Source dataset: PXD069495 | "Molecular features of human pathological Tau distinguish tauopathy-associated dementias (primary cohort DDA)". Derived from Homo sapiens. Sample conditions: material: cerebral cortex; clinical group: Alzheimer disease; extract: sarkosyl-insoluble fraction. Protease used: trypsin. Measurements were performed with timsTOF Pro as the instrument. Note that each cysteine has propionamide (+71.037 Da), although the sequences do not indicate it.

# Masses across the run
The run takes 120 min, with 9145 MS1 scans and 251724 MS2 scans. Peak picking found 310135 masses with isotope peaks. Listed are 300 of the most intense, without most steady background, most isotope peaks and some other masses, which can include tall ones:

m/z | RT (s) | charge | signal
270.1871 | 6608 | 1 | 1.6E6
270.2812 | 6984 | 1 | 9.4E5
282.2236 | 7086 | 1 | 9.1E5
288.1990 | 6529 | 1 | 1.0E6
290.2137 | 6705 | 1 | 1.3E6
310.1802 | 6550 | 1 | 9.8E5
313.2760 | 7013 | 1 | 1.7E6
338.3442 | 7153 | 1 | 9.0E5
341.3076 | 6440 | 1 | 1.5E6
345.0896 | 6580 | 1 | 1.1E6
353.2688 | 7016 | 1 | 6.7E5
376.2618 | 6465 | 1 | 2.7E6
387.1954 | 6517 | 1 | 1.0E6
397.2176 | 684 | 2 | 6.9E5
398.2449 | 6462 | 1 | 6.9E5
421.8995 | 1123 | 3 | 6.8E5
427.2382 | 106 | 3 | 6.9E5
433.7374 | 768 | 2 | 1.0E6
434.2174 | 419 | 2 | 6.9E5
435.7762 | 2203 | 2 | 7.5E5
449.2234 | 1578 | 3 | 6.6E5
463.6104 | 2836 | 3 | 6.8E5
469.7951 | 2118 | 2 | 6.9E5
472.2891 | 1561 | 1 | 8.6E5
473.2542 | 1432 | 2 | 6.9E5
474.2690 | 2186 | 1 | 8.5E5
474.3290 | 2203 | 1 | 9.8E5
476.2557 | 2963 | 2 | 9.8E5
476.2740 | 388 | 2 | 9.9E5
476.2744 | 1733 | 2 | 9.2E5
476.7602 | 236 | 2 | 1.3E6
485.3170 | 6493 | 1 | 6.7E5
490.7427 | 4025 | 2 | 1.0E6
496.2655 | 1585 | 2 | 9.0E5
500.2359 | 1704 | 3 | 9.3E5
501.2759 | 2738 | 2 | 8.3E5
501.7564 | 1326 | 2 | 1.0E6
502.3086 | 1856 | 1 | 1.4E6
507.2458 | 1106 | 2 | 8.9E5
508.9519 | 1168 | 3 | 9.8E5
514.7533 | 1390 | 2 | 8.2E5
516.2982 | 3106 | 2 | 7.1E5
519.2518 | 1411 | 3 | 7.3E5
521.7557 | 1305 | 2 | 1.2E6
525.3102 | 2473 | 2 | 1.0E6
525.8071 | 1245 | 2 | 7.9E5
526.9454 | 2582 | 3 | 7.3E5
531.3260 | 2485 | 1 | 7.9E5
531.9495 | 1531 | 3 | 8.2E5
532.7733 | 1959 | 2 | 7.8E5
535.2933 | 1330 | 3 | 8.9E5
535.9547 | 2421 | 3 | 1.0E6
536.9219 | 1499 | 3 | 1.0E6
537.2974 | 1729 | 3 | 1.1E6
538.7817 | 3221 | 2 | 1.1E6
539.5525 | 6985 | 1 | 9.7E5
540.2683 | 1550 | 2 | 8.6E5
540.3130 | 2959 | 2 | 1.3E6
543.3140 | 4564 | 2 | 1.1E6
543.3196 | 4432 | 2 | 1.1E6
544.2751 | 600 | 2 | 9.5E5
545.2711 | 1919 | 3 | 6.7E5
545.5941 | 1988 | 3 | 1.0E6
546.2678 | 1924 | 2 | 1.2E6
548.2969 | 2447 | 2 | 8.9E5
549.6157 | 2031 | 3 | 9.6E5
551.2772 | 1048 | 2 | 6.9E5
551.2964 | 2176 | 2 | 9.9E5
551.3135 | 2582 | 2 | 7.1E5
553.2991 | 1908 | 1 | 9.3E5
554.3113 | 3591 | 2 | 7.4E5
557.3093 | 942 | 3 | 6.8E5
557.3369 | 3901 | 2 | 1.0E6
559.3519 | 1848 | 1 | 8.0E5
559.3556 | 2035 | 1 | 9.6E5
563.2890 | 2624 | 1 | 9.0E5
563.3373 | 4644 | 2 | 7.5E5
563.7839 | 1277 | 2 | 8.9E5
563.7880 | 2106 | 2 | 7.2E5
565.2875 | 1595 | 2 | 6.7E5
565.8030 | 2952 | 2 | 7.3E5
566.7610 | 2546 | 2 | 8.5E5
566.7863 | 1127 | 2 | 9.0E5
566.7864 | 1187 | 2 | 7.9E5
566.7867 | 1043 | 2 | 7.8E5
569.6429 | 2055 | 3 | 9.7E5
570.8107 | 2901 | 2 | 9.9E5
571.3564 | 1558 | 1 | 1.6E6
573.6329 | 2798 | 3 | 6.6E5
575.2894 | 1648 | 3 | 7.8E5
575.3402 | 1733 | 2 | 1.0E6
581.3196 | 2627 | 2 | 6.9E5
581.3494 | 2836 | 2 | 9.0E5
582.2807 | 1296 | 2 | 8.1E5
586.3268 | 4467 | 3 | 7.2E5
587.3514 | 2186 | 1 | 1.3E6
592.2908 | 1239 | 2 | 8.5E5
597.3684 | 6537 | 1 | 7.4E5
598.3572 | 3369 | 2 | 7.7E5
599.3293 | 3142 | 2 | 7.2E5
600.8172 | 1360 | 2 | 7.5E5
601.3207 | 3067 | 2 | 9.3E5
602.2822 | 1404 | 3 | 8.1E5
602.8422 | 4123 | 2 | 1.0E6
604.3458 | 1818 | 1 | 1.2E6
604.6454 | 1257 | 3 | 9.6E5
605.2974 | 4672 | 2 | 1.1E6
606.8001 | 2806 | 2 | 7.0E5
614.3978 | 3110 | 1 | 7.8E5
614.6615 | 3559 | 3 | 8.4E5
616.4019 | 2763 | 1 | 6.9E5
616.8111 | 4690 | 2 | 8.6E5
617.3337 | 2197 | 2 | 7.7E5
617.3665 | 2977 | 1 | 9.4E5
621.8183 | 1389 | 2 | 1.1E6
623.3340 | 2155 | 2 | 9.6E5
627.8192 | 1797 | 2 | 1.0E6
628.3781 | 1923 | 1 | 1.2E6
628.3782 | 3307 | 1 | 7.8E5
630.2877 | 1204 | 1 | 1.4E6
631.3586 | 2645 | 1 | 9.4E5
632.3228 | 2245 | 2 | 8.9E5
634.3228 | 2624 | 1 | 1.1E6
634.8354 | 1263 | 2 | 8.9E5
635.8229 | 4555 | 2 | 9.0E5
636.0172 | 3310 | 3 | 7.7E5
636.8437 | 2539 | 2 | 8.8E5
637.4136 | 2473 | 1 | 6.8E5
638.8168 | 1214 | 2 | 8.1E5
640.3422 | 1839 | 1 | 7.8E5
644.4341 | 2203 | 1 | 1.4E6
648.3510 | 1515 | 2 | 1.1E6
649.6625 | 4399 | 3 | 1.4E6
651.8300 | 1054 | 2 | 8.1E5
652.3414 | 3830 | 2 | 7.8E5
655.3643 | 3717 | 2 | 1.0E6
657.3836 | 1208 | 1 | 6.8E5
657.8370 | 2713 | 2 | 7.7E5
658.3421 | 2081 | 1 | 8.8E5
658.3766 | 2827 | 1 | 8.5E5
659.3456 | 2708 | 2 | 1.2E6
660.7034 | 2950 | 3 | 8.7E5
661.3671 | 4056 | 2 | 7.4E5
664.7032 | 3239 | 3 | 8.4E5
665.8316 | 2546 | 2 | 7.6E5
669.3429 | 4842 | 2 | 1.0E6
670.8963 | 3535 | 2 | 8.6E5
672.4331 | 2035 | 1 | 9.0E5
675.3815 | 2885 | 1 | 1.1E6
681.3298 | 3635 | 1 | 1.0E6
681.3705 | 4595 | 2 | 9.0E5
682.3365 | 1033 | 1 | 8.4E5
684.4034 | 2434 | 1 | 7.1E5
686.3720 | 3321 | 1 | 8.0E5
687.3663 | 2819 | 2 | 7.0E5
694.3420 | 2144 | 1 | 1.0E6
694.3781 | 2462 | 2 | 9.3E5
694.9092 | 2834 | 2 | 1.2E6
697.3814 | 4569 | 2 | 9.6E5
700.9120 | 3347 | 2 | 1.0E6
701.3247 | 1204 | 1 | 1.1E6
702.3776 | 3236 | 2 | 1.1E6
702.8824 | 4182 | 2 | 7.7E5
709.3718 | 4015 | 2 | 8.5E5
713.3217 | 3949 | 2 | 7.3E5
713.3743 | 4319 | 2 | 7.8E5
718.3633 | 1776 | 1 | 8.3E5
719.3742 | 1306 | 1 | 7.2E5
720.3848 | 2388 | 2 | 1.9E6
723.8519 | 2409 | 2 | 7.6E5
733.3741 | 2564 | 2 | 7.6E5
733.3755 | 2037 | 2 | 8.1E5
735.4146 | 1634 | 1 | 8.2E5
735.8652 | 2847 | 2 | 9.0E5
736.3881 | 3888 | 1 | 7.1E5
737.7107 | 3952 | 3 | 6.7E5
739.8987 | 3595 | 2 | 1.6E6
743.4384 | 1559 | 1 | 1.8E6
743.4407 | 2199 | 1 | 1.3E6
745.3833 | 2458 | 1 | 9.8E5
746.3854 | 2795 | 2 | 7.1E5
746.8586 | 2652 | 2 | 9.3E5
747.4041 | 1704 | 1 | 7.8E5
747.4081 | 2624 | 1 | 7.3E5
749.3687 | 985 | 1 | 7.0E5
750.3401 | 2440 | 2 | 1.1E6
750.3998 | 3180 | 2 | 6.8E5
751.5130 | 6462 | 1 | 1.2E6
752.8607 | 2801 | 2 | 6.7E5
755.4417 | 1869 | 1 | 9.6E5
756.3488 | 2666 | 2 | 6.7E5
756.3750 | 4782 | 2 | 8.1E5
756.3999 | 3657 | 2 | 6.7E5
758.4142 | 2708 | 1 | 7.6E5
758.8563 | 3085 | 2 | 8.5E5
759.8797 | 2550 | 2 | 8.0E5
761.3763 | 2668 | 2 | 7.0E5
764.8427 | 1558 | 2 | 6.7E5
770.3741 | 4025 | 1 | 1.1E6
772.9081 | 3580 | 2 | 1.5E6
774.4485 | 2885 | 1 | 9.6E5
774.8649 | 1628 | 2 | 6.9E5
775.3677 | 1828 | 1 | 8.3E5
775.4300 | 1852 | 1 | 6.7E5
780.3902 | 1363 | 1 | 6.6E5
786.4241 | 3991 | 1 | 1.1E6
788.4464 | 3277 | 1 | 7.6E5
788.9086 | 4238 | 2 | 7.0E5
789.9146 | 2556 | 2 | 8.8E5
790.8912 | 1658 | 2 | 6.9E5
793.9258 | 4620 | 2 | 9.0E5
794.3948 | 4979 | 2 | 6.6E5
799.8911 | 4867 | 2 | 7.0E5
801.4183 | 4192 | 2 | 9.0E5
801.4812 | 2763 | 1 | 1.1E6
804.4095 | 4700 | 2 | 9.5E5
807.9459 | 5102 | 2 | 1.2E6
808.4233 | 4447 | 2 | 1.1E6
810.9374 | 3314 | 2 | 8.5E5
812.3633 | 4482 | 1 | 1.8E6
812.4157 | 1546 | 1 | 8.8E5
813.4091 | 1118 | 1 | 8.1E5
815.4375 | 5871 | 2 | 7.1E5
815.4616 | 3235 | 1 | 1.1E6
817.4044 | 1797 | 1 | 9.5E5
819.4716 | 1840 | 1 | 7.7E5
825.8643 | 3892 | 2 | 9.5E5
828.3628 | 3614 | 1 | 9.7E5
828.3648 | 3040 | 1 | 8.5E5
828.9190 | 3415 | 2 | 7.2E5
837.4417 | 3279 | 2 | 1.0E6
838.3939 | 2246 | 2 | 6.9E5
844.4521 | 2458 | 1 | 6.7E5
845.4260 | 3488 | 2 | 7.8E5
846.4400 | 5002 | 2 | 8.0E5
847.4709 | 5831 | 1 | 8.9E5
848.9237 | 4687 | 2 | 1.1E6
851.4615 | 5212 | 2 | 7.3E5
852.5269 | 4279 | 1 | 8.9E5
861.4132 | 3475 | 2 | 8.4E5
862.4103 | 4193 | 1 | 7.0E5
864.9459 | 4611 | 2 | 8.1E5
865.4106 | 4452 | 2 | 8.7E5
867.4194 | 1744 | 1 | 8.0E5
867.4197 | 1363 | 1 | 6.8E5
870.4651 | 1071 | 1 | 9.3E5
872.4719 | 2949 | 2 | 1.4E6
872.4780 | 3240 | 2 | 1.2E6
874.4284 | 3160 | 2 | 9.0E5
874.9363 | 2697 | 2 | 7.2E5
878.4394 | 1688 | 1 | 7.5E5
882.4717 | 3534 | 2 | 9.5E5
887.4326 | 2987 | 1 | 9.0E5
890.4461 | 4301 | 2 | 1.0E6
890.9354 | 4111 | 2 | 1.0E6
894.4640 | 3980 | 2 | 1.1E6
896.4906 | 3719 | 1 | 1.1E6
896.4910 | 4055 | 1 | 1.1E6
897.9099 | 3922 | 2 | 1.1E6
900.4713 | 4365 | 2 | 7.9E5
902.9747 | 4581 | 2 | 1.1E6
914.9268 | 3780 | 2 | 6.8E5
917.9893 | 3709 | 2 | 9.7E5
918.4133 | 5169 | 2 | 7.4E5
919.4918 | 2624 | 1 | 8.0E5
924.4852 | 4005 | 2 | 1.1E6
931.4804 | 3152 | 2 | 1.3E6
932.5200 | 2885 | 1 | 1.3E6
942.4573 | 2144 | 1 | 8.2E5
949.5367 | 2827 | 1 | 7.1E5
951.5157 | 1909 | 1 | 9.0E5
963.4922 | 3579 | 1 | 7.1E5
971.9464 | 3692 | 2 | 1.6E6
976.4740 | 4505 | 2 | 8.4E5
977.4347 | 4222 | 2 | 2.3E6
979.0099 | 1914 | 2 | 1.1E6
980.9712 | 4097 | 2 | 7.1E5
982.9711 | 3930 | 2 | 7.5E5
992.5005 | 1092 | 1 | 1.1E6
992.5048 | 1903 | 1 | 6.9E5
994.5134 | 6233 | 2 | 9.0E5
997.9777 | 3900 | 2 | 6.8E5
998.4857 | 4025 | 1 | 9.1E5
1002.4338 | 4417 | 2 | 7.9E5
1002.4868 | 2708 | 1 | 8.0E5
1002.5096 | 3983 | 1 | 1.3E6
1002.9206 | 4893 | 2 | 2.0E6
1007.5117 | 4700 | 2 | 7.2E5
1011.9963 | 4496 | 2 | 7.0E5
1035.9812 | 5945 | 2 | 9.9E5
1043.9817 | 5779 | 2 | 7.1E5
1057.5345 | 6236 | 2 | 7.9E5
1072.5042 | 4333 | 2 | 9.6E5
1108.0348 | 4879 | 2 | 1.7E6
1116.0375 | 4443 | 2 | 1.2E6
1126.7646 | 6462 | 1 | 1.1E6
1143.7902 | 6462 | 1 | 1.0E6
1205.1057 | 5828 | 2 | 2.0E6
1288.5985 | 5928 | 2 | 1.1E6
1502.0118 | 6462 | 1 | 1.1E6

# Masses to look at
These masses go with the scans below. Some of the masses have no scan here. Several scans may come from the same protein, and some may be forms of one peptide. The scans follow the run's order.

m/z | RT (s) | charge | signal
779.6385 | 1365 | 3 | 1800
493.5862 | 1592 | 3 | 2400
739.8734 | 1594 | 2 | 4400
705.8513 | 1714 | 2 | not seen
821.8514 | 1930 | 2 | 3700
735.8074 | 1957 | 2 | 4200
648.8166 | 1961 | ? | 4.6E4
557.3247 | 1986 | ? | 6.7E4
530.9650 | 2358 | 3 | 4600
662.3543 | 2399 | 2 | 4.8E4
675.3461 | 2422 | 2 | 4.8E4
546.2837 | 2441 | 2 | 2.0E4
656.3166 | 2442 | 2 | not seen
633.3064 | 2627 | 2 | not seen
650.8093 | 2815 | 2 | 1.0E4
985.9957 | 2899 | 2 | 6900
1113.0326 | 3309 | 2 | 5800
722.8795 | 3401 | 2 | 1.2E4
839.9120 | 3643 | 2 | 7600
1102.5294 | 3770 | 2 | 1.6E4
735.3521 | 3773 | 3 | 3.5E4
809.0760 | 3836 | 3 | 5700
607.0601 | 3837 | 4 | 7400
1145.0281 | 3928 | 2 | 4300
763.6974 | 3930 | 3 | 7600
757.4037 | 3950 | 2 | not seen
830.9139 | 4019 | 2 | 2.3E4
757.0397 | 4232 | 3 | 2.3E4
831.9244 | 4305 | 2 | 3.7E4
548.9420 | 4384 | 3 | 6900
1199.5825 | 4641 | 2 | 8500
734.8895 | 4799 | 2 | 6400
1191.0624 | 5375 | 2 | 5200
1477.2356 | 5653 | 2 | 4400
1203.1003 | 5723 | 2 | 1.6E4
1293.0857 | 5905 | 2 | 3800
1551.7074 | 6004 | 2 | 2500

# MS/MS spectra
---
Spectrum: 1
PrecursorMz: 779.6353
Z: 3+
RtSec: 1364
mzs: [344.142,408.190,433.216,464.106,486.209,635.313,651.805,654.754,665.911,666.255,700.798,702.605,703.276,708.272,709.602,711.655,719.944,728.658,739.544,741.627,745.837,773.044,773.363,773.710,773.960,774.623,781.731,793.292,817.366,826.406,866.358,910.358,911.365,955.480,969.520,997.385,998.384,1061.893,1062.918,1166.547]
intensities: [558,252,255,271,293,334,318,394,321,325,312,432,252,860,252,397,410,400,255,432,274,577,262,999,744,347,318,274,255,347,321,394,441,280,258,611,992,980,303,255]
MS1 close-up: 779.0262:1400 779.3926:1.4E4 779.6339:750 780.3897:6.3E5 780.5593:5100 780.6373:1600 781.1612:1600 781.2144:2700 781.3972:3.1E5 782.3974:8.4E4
Potential peptides: {"DVECGEGHFCHDNQTCCR": "90%"}
Ions assigned: b3 = 344.14; y16(3+) = 708.27; parent-17(3+) = 773.96; b13(2+) = 793.29; y6 = 866.36; y14(2+) = 910.36; y15(2+) = 997.39; y16(2+) = 1061.89

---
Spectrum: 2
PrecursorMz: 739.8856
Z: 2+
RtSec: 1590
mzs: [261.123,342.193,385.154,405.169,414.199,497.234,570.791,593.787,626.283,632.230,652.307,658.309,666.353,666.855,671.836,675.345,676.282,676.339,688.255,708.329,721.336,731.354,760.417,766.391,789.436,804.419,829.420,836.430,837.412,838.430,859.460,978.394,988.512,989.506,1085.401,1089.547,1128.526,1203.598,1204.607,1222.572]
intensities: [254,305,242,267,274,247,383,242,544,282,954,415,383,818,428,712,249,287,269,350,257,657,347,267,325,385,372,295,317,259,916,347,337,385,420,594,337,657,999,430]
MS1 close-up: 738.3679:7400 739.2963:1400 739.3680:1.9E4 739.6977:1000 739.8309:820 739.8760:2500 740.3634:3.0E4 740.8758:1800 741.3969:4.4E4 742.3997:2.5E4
Potential peptides: {"FKNTEAIGNEVTR": "99%"}
Ions assigned: internal-IGNE = 414.20; b11-17(2+) = 593.79; y6-17 = 658.31; y12(2+) = 666.35; y6 = 675.35; b7 = 804.42; y8 = 859.46; y9 = 988.51; y10 = 1089.55; b11 = 1203.60

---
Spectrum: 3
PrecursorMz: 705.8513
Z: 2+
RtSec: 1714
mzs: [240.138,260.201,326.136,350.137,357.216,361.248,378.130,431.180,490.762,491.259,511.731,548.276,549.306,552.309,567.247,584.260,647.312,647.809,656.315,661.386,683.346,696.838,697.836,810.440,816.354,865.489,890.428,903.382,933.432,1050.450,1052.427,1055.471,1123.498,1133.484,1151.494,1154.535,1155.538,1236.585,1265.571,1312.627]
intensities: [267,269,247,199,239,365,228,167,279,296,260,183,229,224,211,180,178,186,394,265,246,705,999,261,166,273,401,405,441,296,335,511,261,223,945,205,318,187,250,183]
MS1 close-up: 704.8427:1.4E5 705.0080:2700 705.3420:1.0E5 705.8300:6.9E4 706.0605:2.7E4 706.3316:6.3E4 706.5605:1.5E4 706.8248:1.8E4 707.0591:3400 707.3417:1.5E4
Potential peptides: {"VSEDDRNSFTLK": "99%"}
Ions assigned: y2 = 260.20; y3 = 361.25; b4 = 431.18; y8(2+) = 490.76; y9(2+) = 548.28; b10-18(2+) = 567.25; y11-18(2+) = 647.31; y11-18(2+)+i = 647.81; y11(2+) = 656.32; parent-18(2+) = 696.84; b7 = 816.35; y7 = 865.49; b8 = 903.38; b9 = 1050.45; a10 = 1123.50; b10-18 = 1133.48; b10 = 1151.49

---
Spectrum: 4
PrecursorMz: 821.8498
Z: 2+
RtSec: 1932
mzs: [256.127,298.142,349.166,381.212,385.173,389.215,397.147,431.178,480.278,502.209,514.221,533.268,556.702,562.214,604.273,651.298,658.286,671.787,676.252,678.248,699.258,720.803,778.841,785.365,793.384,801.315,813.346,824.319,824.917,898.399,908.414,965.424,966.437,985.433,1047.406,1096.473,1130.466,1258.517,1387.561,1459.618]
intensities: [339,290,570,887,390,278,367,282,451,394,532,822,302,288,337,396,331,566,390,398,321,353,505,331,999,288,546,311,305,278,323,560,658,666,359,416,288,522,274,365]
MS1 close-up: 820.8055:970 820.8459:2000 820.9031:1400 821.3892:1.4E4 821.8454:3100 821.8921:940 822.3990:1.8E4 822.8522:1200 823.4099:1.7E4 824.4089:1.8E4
Potential peptides: {"SPAEEGSSDCEVFSK": "99%"}
Ions assigned: b3 = 256.13; y3 = 381.21; b4 = 385.17; y4 = 480.28; b5 = 514.22; y13-18(2+) = 720.80; parent-17(2+) = 813.35; y7 = 898.40; y8 = 985.43; y11 = 1258.52; y12 = 1387.56

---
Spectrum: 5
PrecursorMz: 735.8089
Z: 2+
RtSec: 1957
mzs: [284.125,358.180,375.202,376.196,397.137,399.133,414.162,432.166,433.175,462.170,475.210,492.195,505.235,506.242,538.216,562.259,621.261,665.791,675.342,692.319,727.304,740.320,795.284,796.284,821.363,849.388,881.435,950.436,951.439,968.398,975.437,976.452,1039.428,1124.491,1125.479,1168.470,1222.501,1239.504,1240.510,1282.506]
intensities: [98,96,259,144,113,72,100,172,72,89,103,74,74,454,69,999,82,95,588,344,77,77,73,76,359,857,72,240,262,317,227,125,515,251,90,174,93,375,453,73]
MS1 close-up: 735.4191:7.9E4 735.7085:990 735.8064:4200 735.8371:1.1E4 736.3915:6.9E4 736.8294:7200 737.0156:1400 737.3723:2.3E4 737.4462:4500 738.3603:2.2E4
Potential peptides: {"STNEAM[+15.9949]EWMNNK": "99%"}
Ions assigned: y3 = 375.20; b4-18 = 414.16; b4 = 432.17; y4 = 506.24; y5 = 692.32; parent-17(2+) = 727.30; y6 = 821.36; y7 = 968.40; y8-64 = 975.44; y8 = 1039.43; y9 = 1168.47; y10 = 1282.51

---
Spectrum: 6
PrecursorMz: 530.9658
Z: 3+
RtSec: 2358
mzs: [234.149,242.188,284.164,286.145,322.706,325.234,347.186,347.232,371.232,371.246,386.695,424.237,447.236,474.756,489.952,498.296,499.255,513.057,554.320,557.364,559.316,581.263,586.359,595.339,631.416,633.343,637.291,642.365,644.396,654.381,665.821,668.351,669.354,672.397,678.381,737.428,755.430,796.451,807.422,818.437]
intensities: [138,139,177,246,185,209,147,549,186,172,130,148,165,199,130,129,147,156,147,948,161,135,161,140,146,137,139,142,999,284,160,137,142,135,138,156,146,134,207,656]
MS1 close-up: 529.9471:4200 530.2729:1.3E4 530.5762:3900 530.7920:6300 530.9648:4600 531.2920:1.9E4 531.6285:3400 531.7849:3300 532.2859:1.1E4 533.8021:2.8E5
Potential peptides: {"IKELTSTCSPIISK": "99%"}
Ions assigned: y2 = 234.15; b2 = 242.19; y6(2+) = 322.71; y3 = 347.23; b3 = 371.23; y5 = 557.36; y6 = 644.40; b6-18 = 654.38; b6 = 672.40; b7-18 = 755.43; y7 = 818.44

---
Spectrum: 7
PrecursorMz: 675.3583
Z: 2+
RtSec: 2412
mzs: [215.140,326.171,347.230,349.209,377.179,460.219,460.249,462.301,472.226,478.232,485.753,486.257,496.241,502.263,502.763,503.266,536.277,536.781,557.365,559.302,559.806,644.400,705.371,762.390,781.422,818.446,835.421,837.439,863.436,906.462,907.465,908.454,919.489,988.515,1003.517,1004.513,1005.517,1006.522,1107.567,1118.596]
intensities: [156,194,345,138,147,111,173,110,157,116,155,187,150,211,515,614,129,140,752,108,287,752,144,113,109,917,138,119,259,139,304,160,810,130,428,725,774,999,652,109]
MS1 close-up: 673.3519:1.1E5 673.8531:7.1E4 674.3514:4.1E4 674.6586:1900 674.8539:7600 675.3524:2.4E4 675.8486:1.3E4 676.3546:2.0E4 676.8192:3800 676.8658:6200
Against scan 6, this peptide measures about 241.17 Da lighter. The peaks in common include that scan's y3, y5, y6 and y7.
Potential peptides: {"ELTSTCSPIISK": "99%"}
Ions assigned: a2 = 215.14; b3-18 = 326.17; y3 = 347.23; y8(2+) = 460.25; y5 = 557.37; y6 = 644.40; y7 = 818.45; y8 = 919.49; y9-18 = 988.52; y9 = 1006.52; y10 = 1107.57

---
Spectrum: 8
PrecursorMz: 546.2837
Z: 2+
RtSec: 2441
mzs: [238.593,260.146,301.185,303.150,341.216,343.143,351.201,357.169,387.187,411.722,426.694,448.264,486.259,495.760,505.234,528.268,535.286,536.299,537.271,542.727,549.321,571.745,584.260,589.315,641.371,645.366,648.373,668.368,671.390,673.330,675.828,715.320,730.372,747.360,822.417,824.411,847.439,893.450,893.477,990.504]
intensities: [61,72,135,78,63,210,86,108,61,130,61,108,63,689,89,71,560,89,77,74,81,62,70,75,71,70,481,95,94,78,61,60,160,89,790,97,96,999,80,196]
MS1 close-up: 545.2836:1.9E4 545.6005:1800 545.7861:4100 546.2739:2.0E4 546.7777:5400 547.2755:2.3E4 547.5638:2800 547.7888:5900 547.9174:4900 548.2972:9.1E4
Potential peptides: {"TPACISFGPK": "99%"}
Ions assigned: y3 = 301.19; internal-PAC = 343.14; y4 = 448.26; y9(2+) = 495.76; y5 = 535.29; parent-18(2+) = 537.27; y6 = 648.37; y7 = 822.42; y8 = 893.45; y9 = 990.50

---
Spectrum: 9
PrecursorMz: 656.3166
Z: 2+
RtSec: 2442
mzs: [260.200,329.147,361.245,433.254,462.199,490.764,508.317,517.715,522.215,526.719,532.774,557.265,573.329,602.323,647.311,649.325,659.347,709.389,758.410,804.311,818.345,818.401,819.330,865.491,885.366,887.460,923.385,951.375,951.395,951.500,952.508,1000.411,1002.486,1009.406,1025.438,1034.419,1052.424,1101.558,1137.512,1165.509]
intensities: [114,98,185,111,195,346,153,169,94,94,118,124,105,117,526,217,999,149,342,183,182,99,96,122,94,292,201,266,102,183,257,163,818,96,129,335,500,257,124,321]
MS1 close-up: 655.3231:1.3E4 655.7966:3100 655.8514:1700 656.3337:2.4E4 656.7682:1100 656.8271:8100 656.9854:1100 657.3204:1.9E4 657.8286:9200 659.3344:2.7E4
Relative to scan 3, this peptide measures about 99.07 Da lighter. Shared peaks include scan 3's y2, y3, y7 and y8(2+). Moved by the same mass: that scan's b8 to 804.31 (b7 here), b9 to 951.38 (b8 here), b10 to 1052.42 (b9 here).
Potential peptides: {"SEDDRNSFTLK": "99%"}
Ions assigned: y2 = 260.20; y3 = 361.25; y7(2+) = 433.25; y8(2+) = 490.76; y4 = 508.32; b9-18(2+) = 517.72; b9(2+) = 526.72; parent-18(2+) = 647.31; y6 = 709.39; b7 = 804.31; y7 = 865.49; a8 = 923.39; b8 = 951.38; b9-18 = 1034.42; b9 = 1052.42; a10 = 1137.51; b10 = 1165.51

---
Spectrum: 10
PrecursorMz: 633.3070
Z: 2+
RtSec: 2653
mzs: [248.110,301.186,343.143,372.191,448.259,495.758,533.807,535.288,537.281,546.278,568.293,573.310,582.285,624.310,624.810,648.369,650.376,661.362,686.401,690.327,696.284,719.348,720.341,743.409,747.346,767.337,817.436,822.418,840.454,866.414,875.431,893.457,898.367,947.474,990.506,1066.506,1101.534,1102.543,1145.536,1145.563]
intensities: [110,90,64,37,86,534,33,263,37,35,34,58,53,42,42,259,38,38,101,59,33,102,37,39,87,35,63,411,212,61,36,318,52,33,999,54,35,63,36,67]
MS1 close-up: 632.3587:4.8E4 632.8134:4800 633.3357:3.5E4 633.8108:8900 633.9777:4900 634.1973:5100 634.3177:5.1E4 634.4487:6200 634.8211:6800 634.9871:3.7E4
Compared with scan 8, the neutral mass is about 174.05 Da heavier. Shared peaks include scan 8's y3, y4, y5, y6, y7, y8, y9 and y9(2+).
Potential peptides: {"CTPACISFGPK": "99%"}
Ions assigned: a2 = 248.11; y3 = 301.19; internal-PAC = 343.14; y4 = 448.26; y9(2+) = 495.76; y5 = 535.29; y10-18(2+) = 537.28; y10(2+) = 546.28; y6 = 648.37; internal-PACISF = 690.33; y7 = 822.42; y8 = 893.46; y9 = 990.51

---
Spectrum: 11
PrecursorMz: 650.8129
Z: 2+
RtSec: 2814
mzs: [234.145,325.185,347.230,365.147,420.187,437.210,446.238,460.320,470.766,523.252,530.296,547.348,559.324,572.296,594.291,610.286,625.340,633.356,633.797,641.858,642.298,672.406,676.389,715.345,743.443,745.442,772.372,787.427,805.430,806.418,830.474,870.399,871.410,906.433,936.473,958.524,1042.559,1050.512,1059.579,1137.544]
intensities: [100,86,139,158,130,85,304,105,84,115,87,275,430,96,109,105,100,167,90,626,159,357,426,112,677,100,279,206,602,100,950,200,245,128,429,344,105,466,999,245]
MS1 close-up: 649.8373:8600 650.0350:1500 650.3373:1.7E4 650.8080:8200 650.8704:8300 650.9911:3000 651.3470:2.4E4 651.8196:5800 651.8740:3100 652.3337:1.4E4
Potential peptides: {"YSNMEESLLSK": "99%"}
Ions assigned: y2 = 234.15; y3 = 347.23; b3 = 365.15; y4 = 460.32; y5 = 547.35; parent-17(2+) = 642.30; y6 = 676.39; y7-18 = 787.43; y7 = 805.43; y8 = 936.47; y9 = 1050.51; y10 = 1137.54

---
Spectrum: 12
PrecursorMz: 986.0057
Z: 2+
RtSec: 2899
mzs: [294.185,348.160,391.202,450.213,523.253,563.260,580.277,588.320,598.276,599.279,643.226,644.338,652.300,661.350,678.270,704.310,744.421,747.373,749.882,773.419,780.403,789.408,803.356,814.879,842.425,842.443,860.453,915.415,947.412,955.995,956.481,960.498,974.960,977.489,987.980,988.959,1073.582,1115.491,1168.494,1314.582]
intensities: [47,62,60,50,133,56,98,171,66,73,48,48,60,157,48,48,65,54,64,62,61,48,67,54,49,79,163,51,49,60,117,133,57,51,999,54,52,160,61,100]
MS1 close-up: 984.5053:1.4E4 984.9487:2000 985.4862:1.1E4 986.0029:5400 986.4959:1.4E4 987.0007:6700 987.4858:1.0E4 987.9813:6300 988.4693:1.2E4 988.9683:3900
Potential peptides: {"[-17.0265]-QNTTLGATQLSERPACVK": "90%"}
Ions assigned: b5-18 = 523.25; b6-18 = 580.28; y5 = 588.32; b7-17 = 652.30; y6 = 744.42; y8 = 960.50; parent-17(2+) = 977.49; y9 = 1073.58

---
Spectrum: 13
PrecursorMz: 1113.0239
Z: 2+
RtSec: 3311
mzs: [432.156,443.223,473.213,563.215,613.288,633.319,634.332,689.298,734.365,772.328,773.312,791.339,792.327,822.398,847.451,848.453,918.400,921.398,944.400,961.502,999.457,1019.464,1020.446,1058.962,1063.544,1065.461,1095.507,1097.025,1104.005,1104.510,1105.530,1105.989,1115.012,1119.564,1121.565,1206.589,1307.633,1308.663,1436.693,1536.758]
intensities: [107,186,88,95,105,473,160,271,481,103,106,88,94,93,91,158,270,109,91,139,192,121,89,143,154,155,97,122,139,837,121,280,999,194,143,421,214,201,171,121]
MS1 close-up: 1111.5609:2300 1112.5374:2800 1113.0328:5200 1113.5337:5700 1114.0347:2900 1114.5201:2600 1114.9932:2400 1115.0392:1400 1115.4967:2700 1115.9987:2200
Potential peptides: {"NISQDMTQTSGTNLTSEELR": "99%"}
Ions assigned: b4 = 443.22; y5 = 633.32; b6 = 689.30; y6 = 734.37; b7-18 = 772.33; b7-17 = 773.31; y7 = 847.45; b8 = 918.40; y8 = 961.50; y18(2+) = 999.46; b9 = 1019.46; parent-18(2+) = 1104.01; parent-17(2+) = 1104.51; y10 = 1119.56; y11 = 1206.59; y12 = 1307.63; y14 = 1536.76

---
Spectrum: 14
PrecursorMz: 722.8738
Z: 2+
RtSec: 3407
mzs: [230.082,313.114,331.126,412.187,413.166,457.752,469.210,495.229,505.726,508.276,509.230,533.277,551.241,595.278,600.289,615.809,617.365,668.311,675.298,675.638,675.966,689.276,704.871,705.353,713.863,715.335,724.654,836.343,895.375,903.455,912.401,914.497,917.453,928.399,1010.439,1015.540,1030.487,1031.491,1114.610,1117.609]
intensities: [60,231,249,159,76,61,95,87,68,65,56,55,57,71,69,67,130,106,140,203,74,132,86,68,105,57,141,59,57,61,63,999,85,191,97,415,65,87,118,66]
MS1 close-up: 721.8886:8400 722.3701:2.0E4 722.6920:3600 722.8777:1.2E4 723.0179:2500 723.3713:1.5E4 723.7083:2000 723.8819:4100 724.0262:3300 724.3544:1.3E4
Potential peptides: {"NDTVTPAELSELR": "90%"}
Ions assigned: b2 = 230.08; b3-18 = 313.11; b3 = 331.13; b4-18 = 412.19; b4-17 = 413.17; y8(2+) = 457.75; y9(2+) = 508.28; y5 = 617.37; parent-18(2+) = 713.86; y8 = 914.50; y9 = 1015.54; y10 = 1114.61

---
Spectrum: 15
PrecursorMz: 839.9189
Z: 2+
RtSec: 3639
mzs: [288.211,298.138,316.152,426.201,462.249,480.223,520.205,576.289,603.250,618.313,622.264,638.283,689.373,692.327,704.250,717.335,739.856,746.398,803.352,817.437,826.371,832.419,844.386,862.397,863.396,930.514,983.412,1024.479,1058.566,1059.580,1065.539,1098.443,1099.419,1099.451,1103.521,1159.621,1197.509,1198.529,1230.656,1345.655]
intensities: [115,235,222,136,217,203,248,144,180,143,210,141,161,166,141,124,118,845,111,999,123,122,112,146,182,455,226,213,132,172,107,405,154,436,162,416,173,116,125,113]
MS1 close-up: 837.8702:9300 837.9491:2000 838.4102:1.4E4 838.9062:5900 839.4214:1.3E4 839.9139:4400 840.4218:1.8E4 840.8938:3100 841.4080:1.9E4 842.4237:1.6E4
Potential peptides: {"SVM[+15.9949]DATQIAGLNCLR": "99%"}
Ions assigned: y3 = 462.25; b5 = 520.21; y4 = 576.29; b6-18 = 603.25; y5 = 689.37; y6 = 746.40; y7 = 817.44; b8-18 = 844.39; b8 = 862.40; y8 = 930.51; y9 = 1058.57; b11 = 1103.52; y10 = 1159.62; y11 = 1230.66

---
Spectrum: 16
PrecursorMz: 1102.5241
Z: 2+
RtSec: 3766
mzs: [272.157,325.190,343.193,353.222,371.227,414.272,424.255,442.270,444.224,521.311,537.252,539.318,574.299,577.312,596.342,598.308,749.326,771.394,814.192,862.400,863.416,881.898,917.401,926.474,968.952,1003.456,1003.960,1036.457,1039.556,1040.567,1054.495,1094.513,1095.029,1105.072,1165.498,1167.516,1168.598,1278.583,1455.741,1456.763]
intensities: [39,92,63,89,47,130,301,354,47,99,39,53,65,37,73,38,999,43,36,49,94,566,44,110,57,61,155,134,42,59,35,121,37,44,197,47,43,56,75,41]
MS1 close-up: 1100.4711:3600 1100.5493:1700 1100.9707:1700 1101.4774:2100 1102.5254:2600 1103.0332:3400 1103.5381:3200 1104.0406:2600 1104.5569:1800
Potential peptides: {"VVATAPGCGVIECIPDCTSR": "99%"}
Ions assigned: b4-18 = 353.22; b4 = 371.23; a5 = 414.27; b5-18 = 424.26; b5 = 442.27; internal-CGVI = 444.22; b6-18 = 521.31; y4 = 537.25; b6 = 539.32; b7 = 596.34; y6 = 749.33; y7 = 862.40; y15(2+) = 881.90; y16(2+) = 917.40; b10 = 926.47; y18(2+) = 1003.46; y8 = 1036.46; b11 = 1039.56; y9 = 1165.50; b12 = 1168.60; y10 = 1278.58; b14 = 1455.74

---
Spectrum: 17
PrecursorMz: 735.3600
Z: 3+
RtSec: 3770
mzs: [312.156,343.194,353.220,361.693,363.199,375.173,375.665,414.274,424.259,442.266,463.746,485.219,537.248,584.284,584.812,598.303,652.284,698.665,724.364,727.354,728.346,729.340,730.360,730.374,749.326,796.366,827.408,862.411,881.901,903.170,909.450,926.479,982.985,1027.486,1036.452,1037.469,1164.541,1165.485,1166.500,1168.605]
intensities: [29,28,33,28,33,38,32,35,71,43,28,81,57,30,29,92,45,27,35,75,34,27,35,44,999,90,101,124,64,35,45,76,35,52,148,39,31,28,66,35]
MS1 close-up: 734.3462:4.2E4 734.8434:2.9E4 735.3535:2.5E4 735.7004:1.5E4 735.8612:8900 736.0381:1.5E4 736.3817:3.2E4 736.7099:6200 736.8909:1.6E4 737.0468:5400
The same neutral mass as scan 16, at another charge and at about the same time. Shared peaks include that scan's b5, b10, b12, y4, y6, y7, y8 and y15(2+).
Potential peptides: {"VVATAPGCGVIECIPDCTSR": "99%"}
Ions assigned: b4-18 = 353.22; y3 = 363.20; a5 = 414.27; b5-18 = 424.26; b5 = 442.27; internal-PGCGV = 485.22; y4 = 537.25; internal-PGCGVI = 598.30; y6 = 749.33; b9 = 827.41; y7 = 862.41; y15(2+) = 881.90; b10 = 926.48; y8 = 1036.45; b12 = 1168.61

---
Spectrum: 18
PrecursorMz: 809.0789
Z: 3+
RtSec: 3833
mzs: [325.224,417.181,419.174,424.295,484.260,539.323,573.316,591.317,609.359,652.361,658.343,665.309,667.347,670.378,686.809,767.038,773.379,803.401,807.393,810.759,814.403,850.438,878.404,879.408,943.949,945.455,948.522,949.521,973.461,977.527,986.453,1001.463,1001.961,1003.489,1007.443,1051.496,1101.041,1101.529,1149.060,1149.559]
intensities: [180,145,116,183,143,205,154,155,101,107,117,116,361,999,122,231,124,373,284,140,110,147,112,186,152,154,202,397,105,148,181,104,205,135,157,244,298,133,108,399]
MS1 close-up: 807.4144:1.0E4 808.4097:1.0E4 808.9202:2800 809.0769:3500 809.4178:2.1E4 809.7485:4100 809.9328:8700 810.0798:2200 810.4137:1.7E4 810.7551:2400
Potential peptides: {"KPVVDCVVSVPCFYTDAERR": "90%"}
Ions assigned: b3 = 325.22; b4 = 424.30; b5 = 539.32; parent-17(3+) = 803.40; y13(2+) = 807.39; y15(2+) = 943.95; y16(2+) = 1001.46; y16(2+)+i = 1001.96; y19(2+) = 1149.06

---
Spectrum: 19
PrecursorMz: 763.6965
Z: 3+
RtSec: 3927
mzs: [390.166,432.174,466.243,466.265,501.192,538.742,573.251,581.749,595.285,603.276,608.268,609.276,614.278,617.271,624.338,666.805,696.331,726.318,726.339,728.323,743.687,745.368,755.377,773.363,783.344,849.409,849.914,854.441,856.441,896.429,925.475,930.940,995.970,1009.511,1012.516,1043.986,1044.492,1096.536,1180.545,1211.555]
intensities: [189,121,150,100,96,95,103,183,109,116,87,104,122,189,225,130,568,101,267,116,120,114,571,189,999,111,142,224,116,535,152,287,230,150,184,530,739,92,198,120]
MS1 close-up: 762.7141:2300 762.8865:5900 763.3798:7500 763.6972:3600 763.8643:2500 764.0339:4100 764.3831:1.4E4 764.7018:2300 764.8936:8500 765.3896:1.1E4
Potential peptides: {"TTPEYVFHCQSAVMSATFAK": "99%"}
Ions assigned: internal-PEY = 390.17; y4 = 466.27; y6 = 624.34; y18(3+) = 696.33; y13(2+) = 726.34; y7 = 755.38; internal-PEYVFH = 773.36; y15(2+) = 849.41; y15(2+)+i = 849.91; y8 = 854.44; y9 = 925.48; y16(2+) = 930.94; y10 = 1012.52; y18(2+) = 1043.99; y18(2+)+i = 1044.49

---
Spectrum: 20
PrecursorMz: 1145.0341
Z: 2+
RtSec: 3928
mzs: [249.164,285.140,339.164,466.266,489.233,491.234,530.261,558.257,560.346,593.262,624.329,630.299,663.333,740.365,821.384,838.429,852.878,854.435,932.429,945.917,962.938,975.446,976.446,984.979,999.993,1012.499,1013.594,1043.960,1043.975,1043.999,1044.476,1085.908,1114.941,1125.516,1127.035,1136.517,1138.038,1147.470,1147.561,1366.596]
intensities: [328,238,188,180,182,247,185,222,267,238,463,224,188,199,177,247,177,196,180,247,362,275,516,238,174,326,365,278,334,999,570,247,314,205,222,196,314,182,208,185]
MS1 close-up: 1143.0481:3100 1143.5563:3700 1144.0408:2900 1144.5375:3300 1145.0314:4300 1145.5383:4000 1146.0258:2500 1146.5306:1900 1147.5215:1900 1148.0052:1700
The same neutral mass as scan 19, in a different charge state and at about the same time. Shared peaks include that scan's y4, y6, y8, y10 and y18(2+).
Potential peptides: {"TTPEYVFHCQSAVMSATFAK": "90%"}
Ions assigned: y4 = 466.27; internal-PEYV = 489.23; y6 = 624.33; y8 = 854.44; b17(2+) = 962.94; b8 = 975.45; y10 = 1012.50; y18(2+) = 1044.00; parent-17(2+) = 1136.52

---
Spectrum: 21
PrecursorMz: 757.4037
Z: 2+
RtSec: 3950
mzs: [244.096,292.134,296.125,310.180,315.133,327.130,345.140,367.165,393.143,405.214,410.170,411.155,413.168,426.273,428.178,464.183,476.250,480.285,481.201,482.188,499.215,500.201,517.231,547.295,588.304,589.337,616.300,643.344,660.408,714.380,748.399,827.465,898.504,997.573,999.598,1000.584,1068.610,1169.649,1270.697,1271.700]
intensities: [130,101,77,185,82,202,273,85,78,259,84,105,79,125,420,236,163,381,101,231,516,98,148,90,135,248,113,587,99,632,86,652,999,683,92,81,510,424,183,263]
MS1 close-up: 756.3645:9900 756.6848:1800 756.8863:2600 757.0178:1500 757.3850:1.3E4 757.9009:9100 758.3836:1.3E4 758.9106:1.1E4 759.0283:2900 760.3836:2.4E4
Potential peptides: {"NETTAVALAYGIYK": "99%"}
Ions assigned: b2 = 244.10; y2 = 310.18; b3-18 = 327.13; b3 = 345.14; internal-LAYG = 405.21; b4-18 = 428.18; y4 = 480.29; b5-18 = 499.22; b5-17 = 500.20; b5 = 517.23; a6 = 588.30; b6 = 616.30; y5 = 643.34; y6 = 714.38; parent-18(2+) = 748.40; y7 = 827.47; y8 = 898.50; y9 = 997.57; y10 = 1068.61; y11 = 1169.65; y12 = 1270.70; y12+i = 1271.70

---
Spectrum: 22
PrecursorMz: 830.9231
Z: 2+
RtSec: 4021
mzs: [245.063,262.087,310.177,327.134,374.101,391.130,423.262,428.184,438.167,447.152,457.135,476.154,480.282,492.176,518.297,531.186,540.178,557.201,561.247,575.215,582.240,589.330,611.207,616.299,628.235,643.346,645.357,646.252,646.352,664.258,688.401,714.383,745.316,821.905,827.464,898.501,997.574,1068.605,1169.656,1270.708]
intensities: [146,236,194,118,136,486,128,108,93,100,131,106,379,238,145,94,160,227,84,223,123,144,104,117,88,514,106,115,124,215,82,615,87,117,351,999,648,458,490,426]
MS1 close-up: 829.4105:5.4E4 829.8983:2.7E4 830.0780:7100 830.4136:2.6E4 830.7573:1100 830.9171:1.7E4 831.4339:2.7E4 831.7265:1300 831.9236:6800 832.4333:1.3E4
Against scan 21, this peptide measures about 147.04 Da heavier. Recurring here: scan 21's y5, y6, y7, y8, y9, y10, y11 and y12. Shifted by that mass: scan 21's b2 to 391.13 (b3 here), b3 to 492.18 (b4 here), b5 to 664.26 (b6 here).
Potential peptides: {"M[+15.9949]NETTAVALAYGIYK": "99%"}
Ions assigned: b2-17 = 245.06; b2 = 262.09; y2 = 310.18; b3-17 = 374.10; b3 = 391.13; y3 = 423.26; y4 = 480.28; b4 = 492.18; b5-18 = 575.22; y5 = 643.35; b6-18 = 646.25; b6 = 664.26; y6 = 714.38; b7-18 = 745.32; parent-18(2+) = 821.91; y7 = 827.46; y8 = 898.50; y9 = 997.57; y10 = 1068.61; y11 = 1169.66; y12 = 1270.71

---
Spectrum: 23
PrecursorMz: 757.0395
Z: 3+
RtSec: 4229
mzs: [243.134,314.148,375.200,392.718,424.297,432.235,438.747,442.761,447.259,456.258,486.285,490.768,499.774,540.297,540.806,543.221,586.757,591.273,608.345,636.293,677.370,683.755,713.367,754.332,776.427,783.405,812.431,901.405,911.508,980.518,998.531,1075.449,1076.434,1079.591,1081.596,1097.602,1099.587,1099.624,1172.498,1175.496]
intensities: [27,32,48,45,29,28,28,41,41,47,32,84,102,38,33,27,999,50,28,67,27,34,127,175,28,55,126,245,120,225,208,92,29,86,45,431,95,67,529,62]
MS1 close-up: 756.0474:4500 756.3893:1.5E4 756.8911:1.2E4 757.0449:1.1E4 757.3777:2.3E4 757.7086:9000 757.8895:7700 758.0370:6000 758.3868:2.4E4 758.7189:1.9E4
Potential peptides: {"KPVVDCVVSVPCFYTDAER": "99%"}
Ions assigned: y3 = 375.20; b4 = 424.30; b8(2+) = 456.26; b9-18(2+) = 490.77; b9(2+) = 499.77; b10-18(2+) = 540.30; y9(2+) = 586.76; y5 = 591.27; y10(2+) = 636.29; b6 = 713.37; y6 = 754.33; b7 = 812.43; y7 = 901.41; b8 = 911.51; b9-18 = 980.52; b9 = 998.53; y8 = 1075.45; b10-18 = 1079.59; b10 = 1097.60; y9 = 1172.50

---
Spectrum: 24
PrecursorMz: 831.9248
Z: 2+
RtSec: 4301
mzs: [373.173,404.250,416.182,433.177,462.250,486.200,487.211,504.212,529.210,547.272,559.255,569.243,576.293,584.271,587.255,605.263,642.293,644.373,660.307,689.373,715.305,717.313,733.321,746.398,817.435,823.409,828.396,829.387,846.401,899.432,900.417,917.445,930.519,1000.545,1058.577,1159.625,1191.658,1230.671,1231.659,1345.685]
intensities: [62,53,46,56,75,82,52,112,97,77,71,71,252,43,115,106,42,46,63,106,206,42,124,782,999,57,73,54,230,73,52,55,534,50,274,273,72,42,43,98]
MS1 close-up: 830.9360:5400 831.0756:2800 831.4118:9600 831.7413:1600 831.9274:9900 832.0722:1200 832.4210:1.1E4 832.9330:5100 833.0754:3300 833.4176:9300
Compared with scan 15, this peptide measures about 15.99 Da lighter. The peaks in common include scan 15's y4, y5, y6, y7, y8, y9, y10 and y11. Shifted by that mass: that scan's b5 to 504.21, b8 to 846.40.
Potential peptides: {"SVMDATQIAGLNCLR": "99%"}
Ions assigned: b4 = 433.18; y3 = 462.25; b5-18 = 486.20; b5 = 504.21; y4 = 576.29; b6-18 = 587.26; b6 = 605.26; y5 = 689.37; b7-18 = 715.31; b7 = 733.32; y6 = 746.40; y7 = 817.44; parent-17(2+) = 823.41; b8-18 = 828.40; b8 = 846.40; b9-18 = 899.43; b9-17 = 900.42; b9 = 917.45; y8 = 930.52; y9 = 1058.58; y10 = 1159.63; y11 = 1230.67; y12 = 1345.69

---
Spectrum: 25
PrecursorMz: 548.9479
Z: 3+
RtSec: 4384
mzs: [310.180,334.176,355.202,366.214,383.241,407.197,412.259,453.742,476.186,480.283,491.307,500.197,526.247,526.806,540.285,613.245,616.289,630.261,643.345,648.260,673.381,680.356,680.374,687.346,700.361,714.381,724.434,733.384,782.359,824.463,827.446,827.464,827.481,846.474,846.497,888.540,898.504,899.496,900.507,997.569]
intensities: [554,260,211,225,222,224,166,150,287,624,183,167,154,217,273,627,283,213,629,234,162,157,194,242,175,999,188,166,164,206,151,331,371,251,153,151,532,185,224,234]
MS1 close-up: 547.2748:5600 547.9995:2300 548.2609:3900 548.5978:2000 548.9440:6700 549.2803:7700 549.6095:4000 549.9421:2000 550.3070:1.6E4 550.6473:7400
Compared with scan 22, this peptide measures about 16.01 Da lighter. Shared peaks include scan 22's y2, y4, y5, y6, y7, y8 and y9. Shifted by that mass: that scan's b6 to 648.26.
Potential peptides: {"MNETTAVALAYGIYK": "99%"}
Ions assigned: y2 = 310.18; internal-YGI = 334.18; b4 = 476.19; y4 = 480.28; b6-18 = 630.26; y5 = 643.35; b6 = 648.26; y6 = 714.38; y7 = 827.46; y8 = 898.50; y9 = 997.57

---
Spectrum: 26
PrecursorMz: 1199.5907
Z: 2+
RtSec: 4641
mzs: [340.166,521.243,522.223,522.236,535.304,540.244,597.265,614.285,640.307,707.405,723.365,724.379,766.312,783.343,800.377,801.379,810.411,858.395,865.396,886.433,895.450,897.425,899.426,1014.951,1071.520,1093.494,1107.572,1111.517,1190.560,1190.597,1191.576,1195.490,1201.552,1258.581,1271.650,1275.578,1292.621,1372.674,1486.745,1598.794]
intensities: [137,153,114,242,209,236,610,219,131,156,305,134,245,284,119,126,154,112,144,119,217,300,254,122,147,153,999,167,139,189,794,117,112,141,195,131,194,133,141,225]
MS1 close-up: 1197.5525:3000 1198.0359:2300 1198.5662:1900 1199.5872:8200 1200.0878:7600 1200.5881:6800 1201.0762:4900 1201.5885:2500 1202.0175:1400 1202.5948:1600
Potential peptides: {"QQATQGWINTYPLSSGMSTISK": "90%"}
Ions assigned: y5 = 535.30; b5-17 = 540.24; b6-17 = 597.27; b6 = 614.29; y7 = 723.37; b7-17 = 783.34; b8-18 = 895.45; y9 = 897.43; y20(2+) = 1071.52; y11 = 1107.57; b10-17 = 1111.52; parent-18(2+) = 1190.56; y15 = 1598.79

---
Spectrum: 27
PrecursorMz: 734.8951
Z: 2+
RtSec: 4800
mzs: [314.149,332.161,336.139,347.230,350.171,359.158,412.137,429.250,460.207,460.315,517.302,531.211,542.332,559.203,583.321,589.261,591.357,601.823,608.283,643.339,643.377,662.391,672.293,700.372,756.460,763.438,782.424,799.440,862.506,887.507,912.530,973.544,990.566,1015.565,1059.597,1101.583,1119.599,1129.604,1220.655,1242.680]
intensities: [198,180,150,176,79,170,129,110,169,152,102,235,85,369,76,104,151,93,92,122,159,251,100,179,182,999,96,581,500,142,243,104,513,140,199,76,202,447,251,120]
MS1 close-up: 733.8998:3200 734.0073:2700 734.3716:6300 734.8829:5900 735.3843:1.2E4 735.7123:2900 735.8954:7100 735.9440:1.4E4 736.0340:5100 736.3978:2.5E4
Potential peptides: {"FTTEQVTAMLLSK": "99%"}
Ions assigned: b3-18 = 332.16; y3 = 347.23; b3 = 350.17; internal-TEQ = 359.16; internal-AMLL = 429.25; internal-TTEQ = 460.21; y4 = 460.32; b5-18 = 589.26; y5 = 591.36; y11-18(2+) = 601.82; y6 = 662.39; y7 = 763.44; y8 = 862.51; y9-17 = 973.54; y9 = 990.57; y10 = 1119.60; y11 = 1220.66

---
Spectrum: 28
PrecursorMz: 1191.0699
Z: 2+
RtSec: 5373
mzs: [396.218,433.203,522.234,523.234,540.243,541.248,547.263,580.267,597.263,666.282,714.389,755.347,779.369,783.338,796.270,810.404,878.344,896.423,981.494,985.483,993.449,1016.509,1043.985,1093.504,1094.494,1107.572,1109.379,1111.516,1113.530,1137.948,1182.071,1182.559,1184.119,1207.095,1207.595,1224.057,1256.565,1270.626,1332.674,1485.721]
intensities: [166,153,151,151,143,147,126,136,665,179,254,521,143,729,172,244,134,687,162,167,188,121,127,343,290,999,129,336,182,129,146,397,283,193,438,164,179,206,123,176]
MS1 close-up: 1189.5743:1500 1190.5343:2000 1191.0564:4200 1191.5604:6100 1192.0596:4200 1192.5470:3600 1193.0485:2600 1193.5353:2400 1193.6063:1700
Potential peptides: {"[-17.0265]-QQATQGWINTYPLSSGMSTISK": "90%"}
Ions assigned: b5-18 = 522.23; b5 = 540.24; b6 = 597.26; a7 = 755.35; b7 = 783.34; y8 = 810.40; b8 = 896.42; y18(2+) = 985.48; b9-17 = 993.45; b10-18 = 1093.50; b10-17 = 1094.49; y11 = 1107.57; b10 = 1111.52; parent-18(2+) = 1182.07; parent-17(2+) = 1182.56; b11-18 = 1256.57; y12 = 1270.63; y14 = 1485.72

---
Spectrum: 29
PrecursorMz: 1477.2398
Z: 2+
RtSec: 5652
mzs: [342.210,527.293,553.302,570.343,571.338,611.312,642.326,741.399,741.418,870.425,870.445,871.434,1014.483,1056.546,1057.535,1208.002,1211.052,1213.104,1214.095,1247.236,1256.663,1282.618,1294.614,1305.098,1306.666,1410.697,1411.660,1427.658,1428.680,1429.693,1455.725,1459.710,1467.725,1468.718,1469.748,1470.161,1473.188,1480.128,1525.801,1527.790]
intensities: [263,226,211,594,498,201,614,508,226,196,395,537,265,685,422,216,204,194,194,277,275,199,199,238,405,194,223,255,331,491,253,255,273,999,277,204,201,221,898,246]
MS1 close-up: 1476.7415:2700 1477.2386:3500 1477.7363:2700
Potential peptides: {"LDLWNLNN[+0.9840]DTEVPTASISVEGNPALNR": "40%", "LDLWNLN[+0.9840]NDTEVPTASISVEGNPALNR": "30%", "LDLWNLNNDTEVPTASISVEGNPALNR picked at isotope +1": "15%"}
Ions assigned for the leading candidate: y5 = 570.34; b5 = 642.33; y7 = 741.40; y8 = 870.45; y10 = 1056.55; y12 = 1256.66; b12 = 1428.68; b12+i = 1429.69; parent-17(2+) = 1468.72; y15 = 1525.80

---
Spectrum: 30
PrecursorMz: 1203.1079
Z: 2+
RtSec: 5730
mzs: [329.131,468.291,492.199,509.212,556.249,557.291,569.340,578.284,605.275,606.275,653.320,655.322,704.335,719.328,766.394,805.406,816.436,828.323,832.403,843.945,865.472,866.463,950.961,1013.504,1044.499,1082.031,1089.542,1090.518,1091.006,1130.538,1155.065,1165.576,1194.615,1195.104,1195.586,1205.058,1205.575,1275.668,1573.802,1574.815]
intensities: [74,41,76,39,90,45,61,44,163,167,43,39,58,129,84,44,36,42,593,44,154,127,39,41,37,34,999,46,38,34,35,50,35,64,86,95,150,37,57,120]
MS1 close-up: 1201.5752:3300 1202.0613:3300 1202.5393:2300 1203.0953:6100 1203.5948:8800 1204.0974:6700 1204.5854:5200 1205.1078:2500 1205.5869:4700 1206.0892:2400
Potential peptides: {"VQPGCYLPSNPEAIVLDIDYK": "90%"}
Ions assigned: b5 = 556.25; internal-PGCYL = 605.28; y5 = 653.32; b6 = 719.33; y6 = 766.39; b7 = 832.40; y15(2+) = 843.95; y7 = 865.47; y19(2+) = 1089.54; b10 = 1130.54; parent-17(2+) = 1194.62; y11 = 1275.67; y14 = 1573.80

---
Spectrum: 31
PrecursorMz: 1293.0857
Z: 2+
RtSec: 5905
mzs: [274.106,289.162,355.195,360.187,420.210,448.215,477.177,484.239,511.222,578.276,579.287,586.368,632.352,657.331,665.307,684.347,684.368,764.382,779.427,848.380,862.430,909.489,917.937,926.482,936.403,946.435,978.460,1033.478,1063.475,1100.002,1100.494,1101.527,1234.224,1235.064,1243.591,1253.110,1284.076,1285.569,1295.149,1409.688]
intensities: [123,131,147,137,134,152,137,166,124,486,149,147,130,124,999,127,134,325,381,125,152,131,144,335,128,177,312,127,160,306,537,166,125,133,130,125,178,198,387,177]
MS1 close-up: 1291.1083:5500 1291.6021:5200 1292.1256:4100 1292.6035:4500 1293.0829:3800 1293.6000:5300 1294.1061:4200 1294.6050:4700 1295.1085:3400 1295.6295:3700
Potential peptides: {"ASDLPLSIECFMNDVDVSGTMNR": "99%"}
Ions assigned: b3 = 274.11; y2 = 289.16; y3 = 420.21; b5 = 484.24; y5 = 578.28; y6 = 665.31; b7 = 684.35; y7 = 764.38; b8-18 = 779.43; b9 = 926.48; y9 = 978.46; y19(2+) = 1100.00; parent-18(2+) = 1284.08

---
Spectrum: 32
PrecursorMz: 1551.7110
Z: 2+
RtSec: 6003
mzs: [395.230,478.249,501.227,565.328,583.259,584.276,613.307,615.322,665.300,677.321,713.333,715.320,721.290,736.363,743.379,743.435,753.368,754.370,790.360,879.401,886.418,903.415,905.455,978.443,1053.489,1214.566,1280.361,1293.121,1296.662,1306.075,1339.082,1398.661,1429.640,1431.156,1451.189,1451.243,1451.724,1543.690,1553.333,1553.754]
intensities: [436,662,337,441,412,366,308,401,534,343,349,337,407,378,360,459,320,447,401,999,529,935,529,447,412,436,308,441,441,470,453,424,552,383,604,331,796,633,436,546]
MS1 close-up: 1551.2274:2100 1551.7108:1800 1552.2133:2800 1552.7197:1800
Potential peptides: {"LMSANASDLPLSIECFMNDVDVSGTMNR picked at isotope +1": "50%", "LMSANASDLPLSIECFMN[+0.9840]DVDVSGTMNR": "10%"}
Deamidation and a 13C precursor both add about 1 Da.
Ions assigned for the leading candidate: y6 = 665.30; y8 = 879.40; b9 = 903.42; b13-17 = 1296.66

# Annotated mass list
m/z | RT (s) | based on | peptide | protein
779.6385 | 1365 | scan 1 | DVECGEGHFCHDNQTCCR | GRN
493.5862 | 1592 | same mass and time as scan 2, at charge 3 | FKNTEAIGNEVTR | PI4KA
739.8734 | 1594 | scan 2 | FKNTEAIGNEVTR | PI4KA
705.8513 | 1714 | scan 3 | VSEDDRNSFTLK | HSPA4
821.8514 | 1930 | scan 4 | SPAEEGSSDCEVFSK | HSPA4
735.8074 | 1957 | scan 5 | STNEAM[+15.9949]EWMNNK | HSPA4
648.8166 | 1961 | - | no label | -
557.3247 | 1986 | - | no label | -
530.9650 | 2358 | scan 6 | IKELTSTCSPIISK | HSPA4
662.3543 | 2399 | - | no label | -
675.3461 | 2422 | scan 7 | ELTSTCSPIISK | HSPA4
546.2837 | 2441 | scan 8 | TPACISFGPK | HSPA4
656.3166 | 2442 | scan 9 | SEDDRNSFTLK | HSPA4
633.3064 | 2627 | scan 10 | CTPACISFGPK | HSPA4
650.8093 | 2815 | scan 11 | YSNMEESLLSK | PI4KA
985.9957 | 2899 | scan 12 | [-17.0265]-QNTTLGATQLSERPACVK | PI4KA
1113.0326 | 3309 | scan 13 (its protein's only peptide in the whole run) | NISQDMTQTSGTNLTSEELR | ATXN3 (rests on one peptide)
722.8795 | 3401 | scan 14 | NDTVTPAELSELR | PI4KA
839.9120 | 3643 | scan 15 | SVM[+15.9949]DATQIAGLNCLR | HSPA4
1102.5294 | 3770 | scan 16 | VVATAPGCGVIECIPDCTSR | PI4KA (or a close relative)
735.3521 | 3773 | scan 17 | VVATAPGCGVIECIPDCTSR | PI4KA (or a close relative)
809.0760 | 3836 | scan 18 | KPVVDCVVSVPCFYTDAERR | HSPA4
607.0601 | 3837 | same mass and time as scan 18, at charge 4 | KPVVDCVVSVPCFYTDAERR | HSPA4
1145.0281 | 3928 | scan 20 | TTPEYVFHCQSAVMSATFAK | DYNC1I2
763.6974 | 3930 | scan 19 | TTPEYVFHCQSAVMSATFAK | DYNC1I2
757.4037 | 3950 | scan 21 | NETTAVALAYGIYK | HSPA4 (or a close relative)
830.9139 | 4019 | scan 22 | M[+15.9949]NETTAVALAYGIYK | HSPA4 (or a close relative)
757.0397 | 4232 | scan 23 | KPVVDCVVSVPCFYTDAER | HSPA4
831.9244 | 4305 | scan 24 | SVMDATQIAGLNCLR | HSPA4
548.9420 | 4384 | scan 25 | MNETTAVALAYGIYK | HSPA4 (or a close relative)
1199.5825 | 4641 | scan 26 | QQATQGWINTYPLSSGMSTISK | PI4KA
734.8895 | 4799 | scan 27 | FTTEQVTAMLLSK | HSPA4
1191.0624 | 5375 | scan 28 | [-17.0265]-QQATQGWINTYPLSSGMSTISK | PI4KA
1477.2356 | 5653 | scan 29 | LDLWNLNN[+0.9840]DTEVPTASISVEGNPALNR (modification uncertain) | DYNC1I2
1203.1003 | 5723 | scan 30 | VQPGCYLPSNPEAIVLDIDYK | PI4KA
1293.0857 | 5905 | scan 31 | ASDLPLSIECFMNDVDVSGTMNR | HSPA4
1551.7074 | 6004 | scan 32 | LMSANASDLPLSIECFMNDVDVSGTMNR picked at isotope +1 (uncertain) | HSPA4, if the peptide is right

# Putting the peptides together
- Scans 2, 11, 12, 14, 16, 17, 26, 28 and 30: 7 peptides of Phosphatidylinositol 4-kinase alpha (PI4KA, P42356). These scans cover residues 197-207, 853-865, 1116-1133, 1446-1467, 1562-1574, 1770-1790 and 1886-1905 of its 2102 residues. 1 of the peptides could also come from a close relative.
- Scans 3, 4, 5, 6, 7, 8, 9, 10, 15, 18, 21, 22, 23, 24, 25, 27 and 31: 15 peptides of Heat shock 70 kDa protein 4 (HSPA4, P34932). These scans cover residues 34-44, 112-124, 135-169, 171-185, 281-303, 408-422, 640-651, 737-748 and 772-785 of its 840 residues. 2 of the peptides could also come from a close relative. Scan 32 may belong here too.
- Scans 19, 20 and 29: 2 peptides of Cytoplasmic dynein 1 intermediate chain 2 (DYNC1I2, Q13409). These scans cover residues 323-342 and 549-575 of its 638 residues.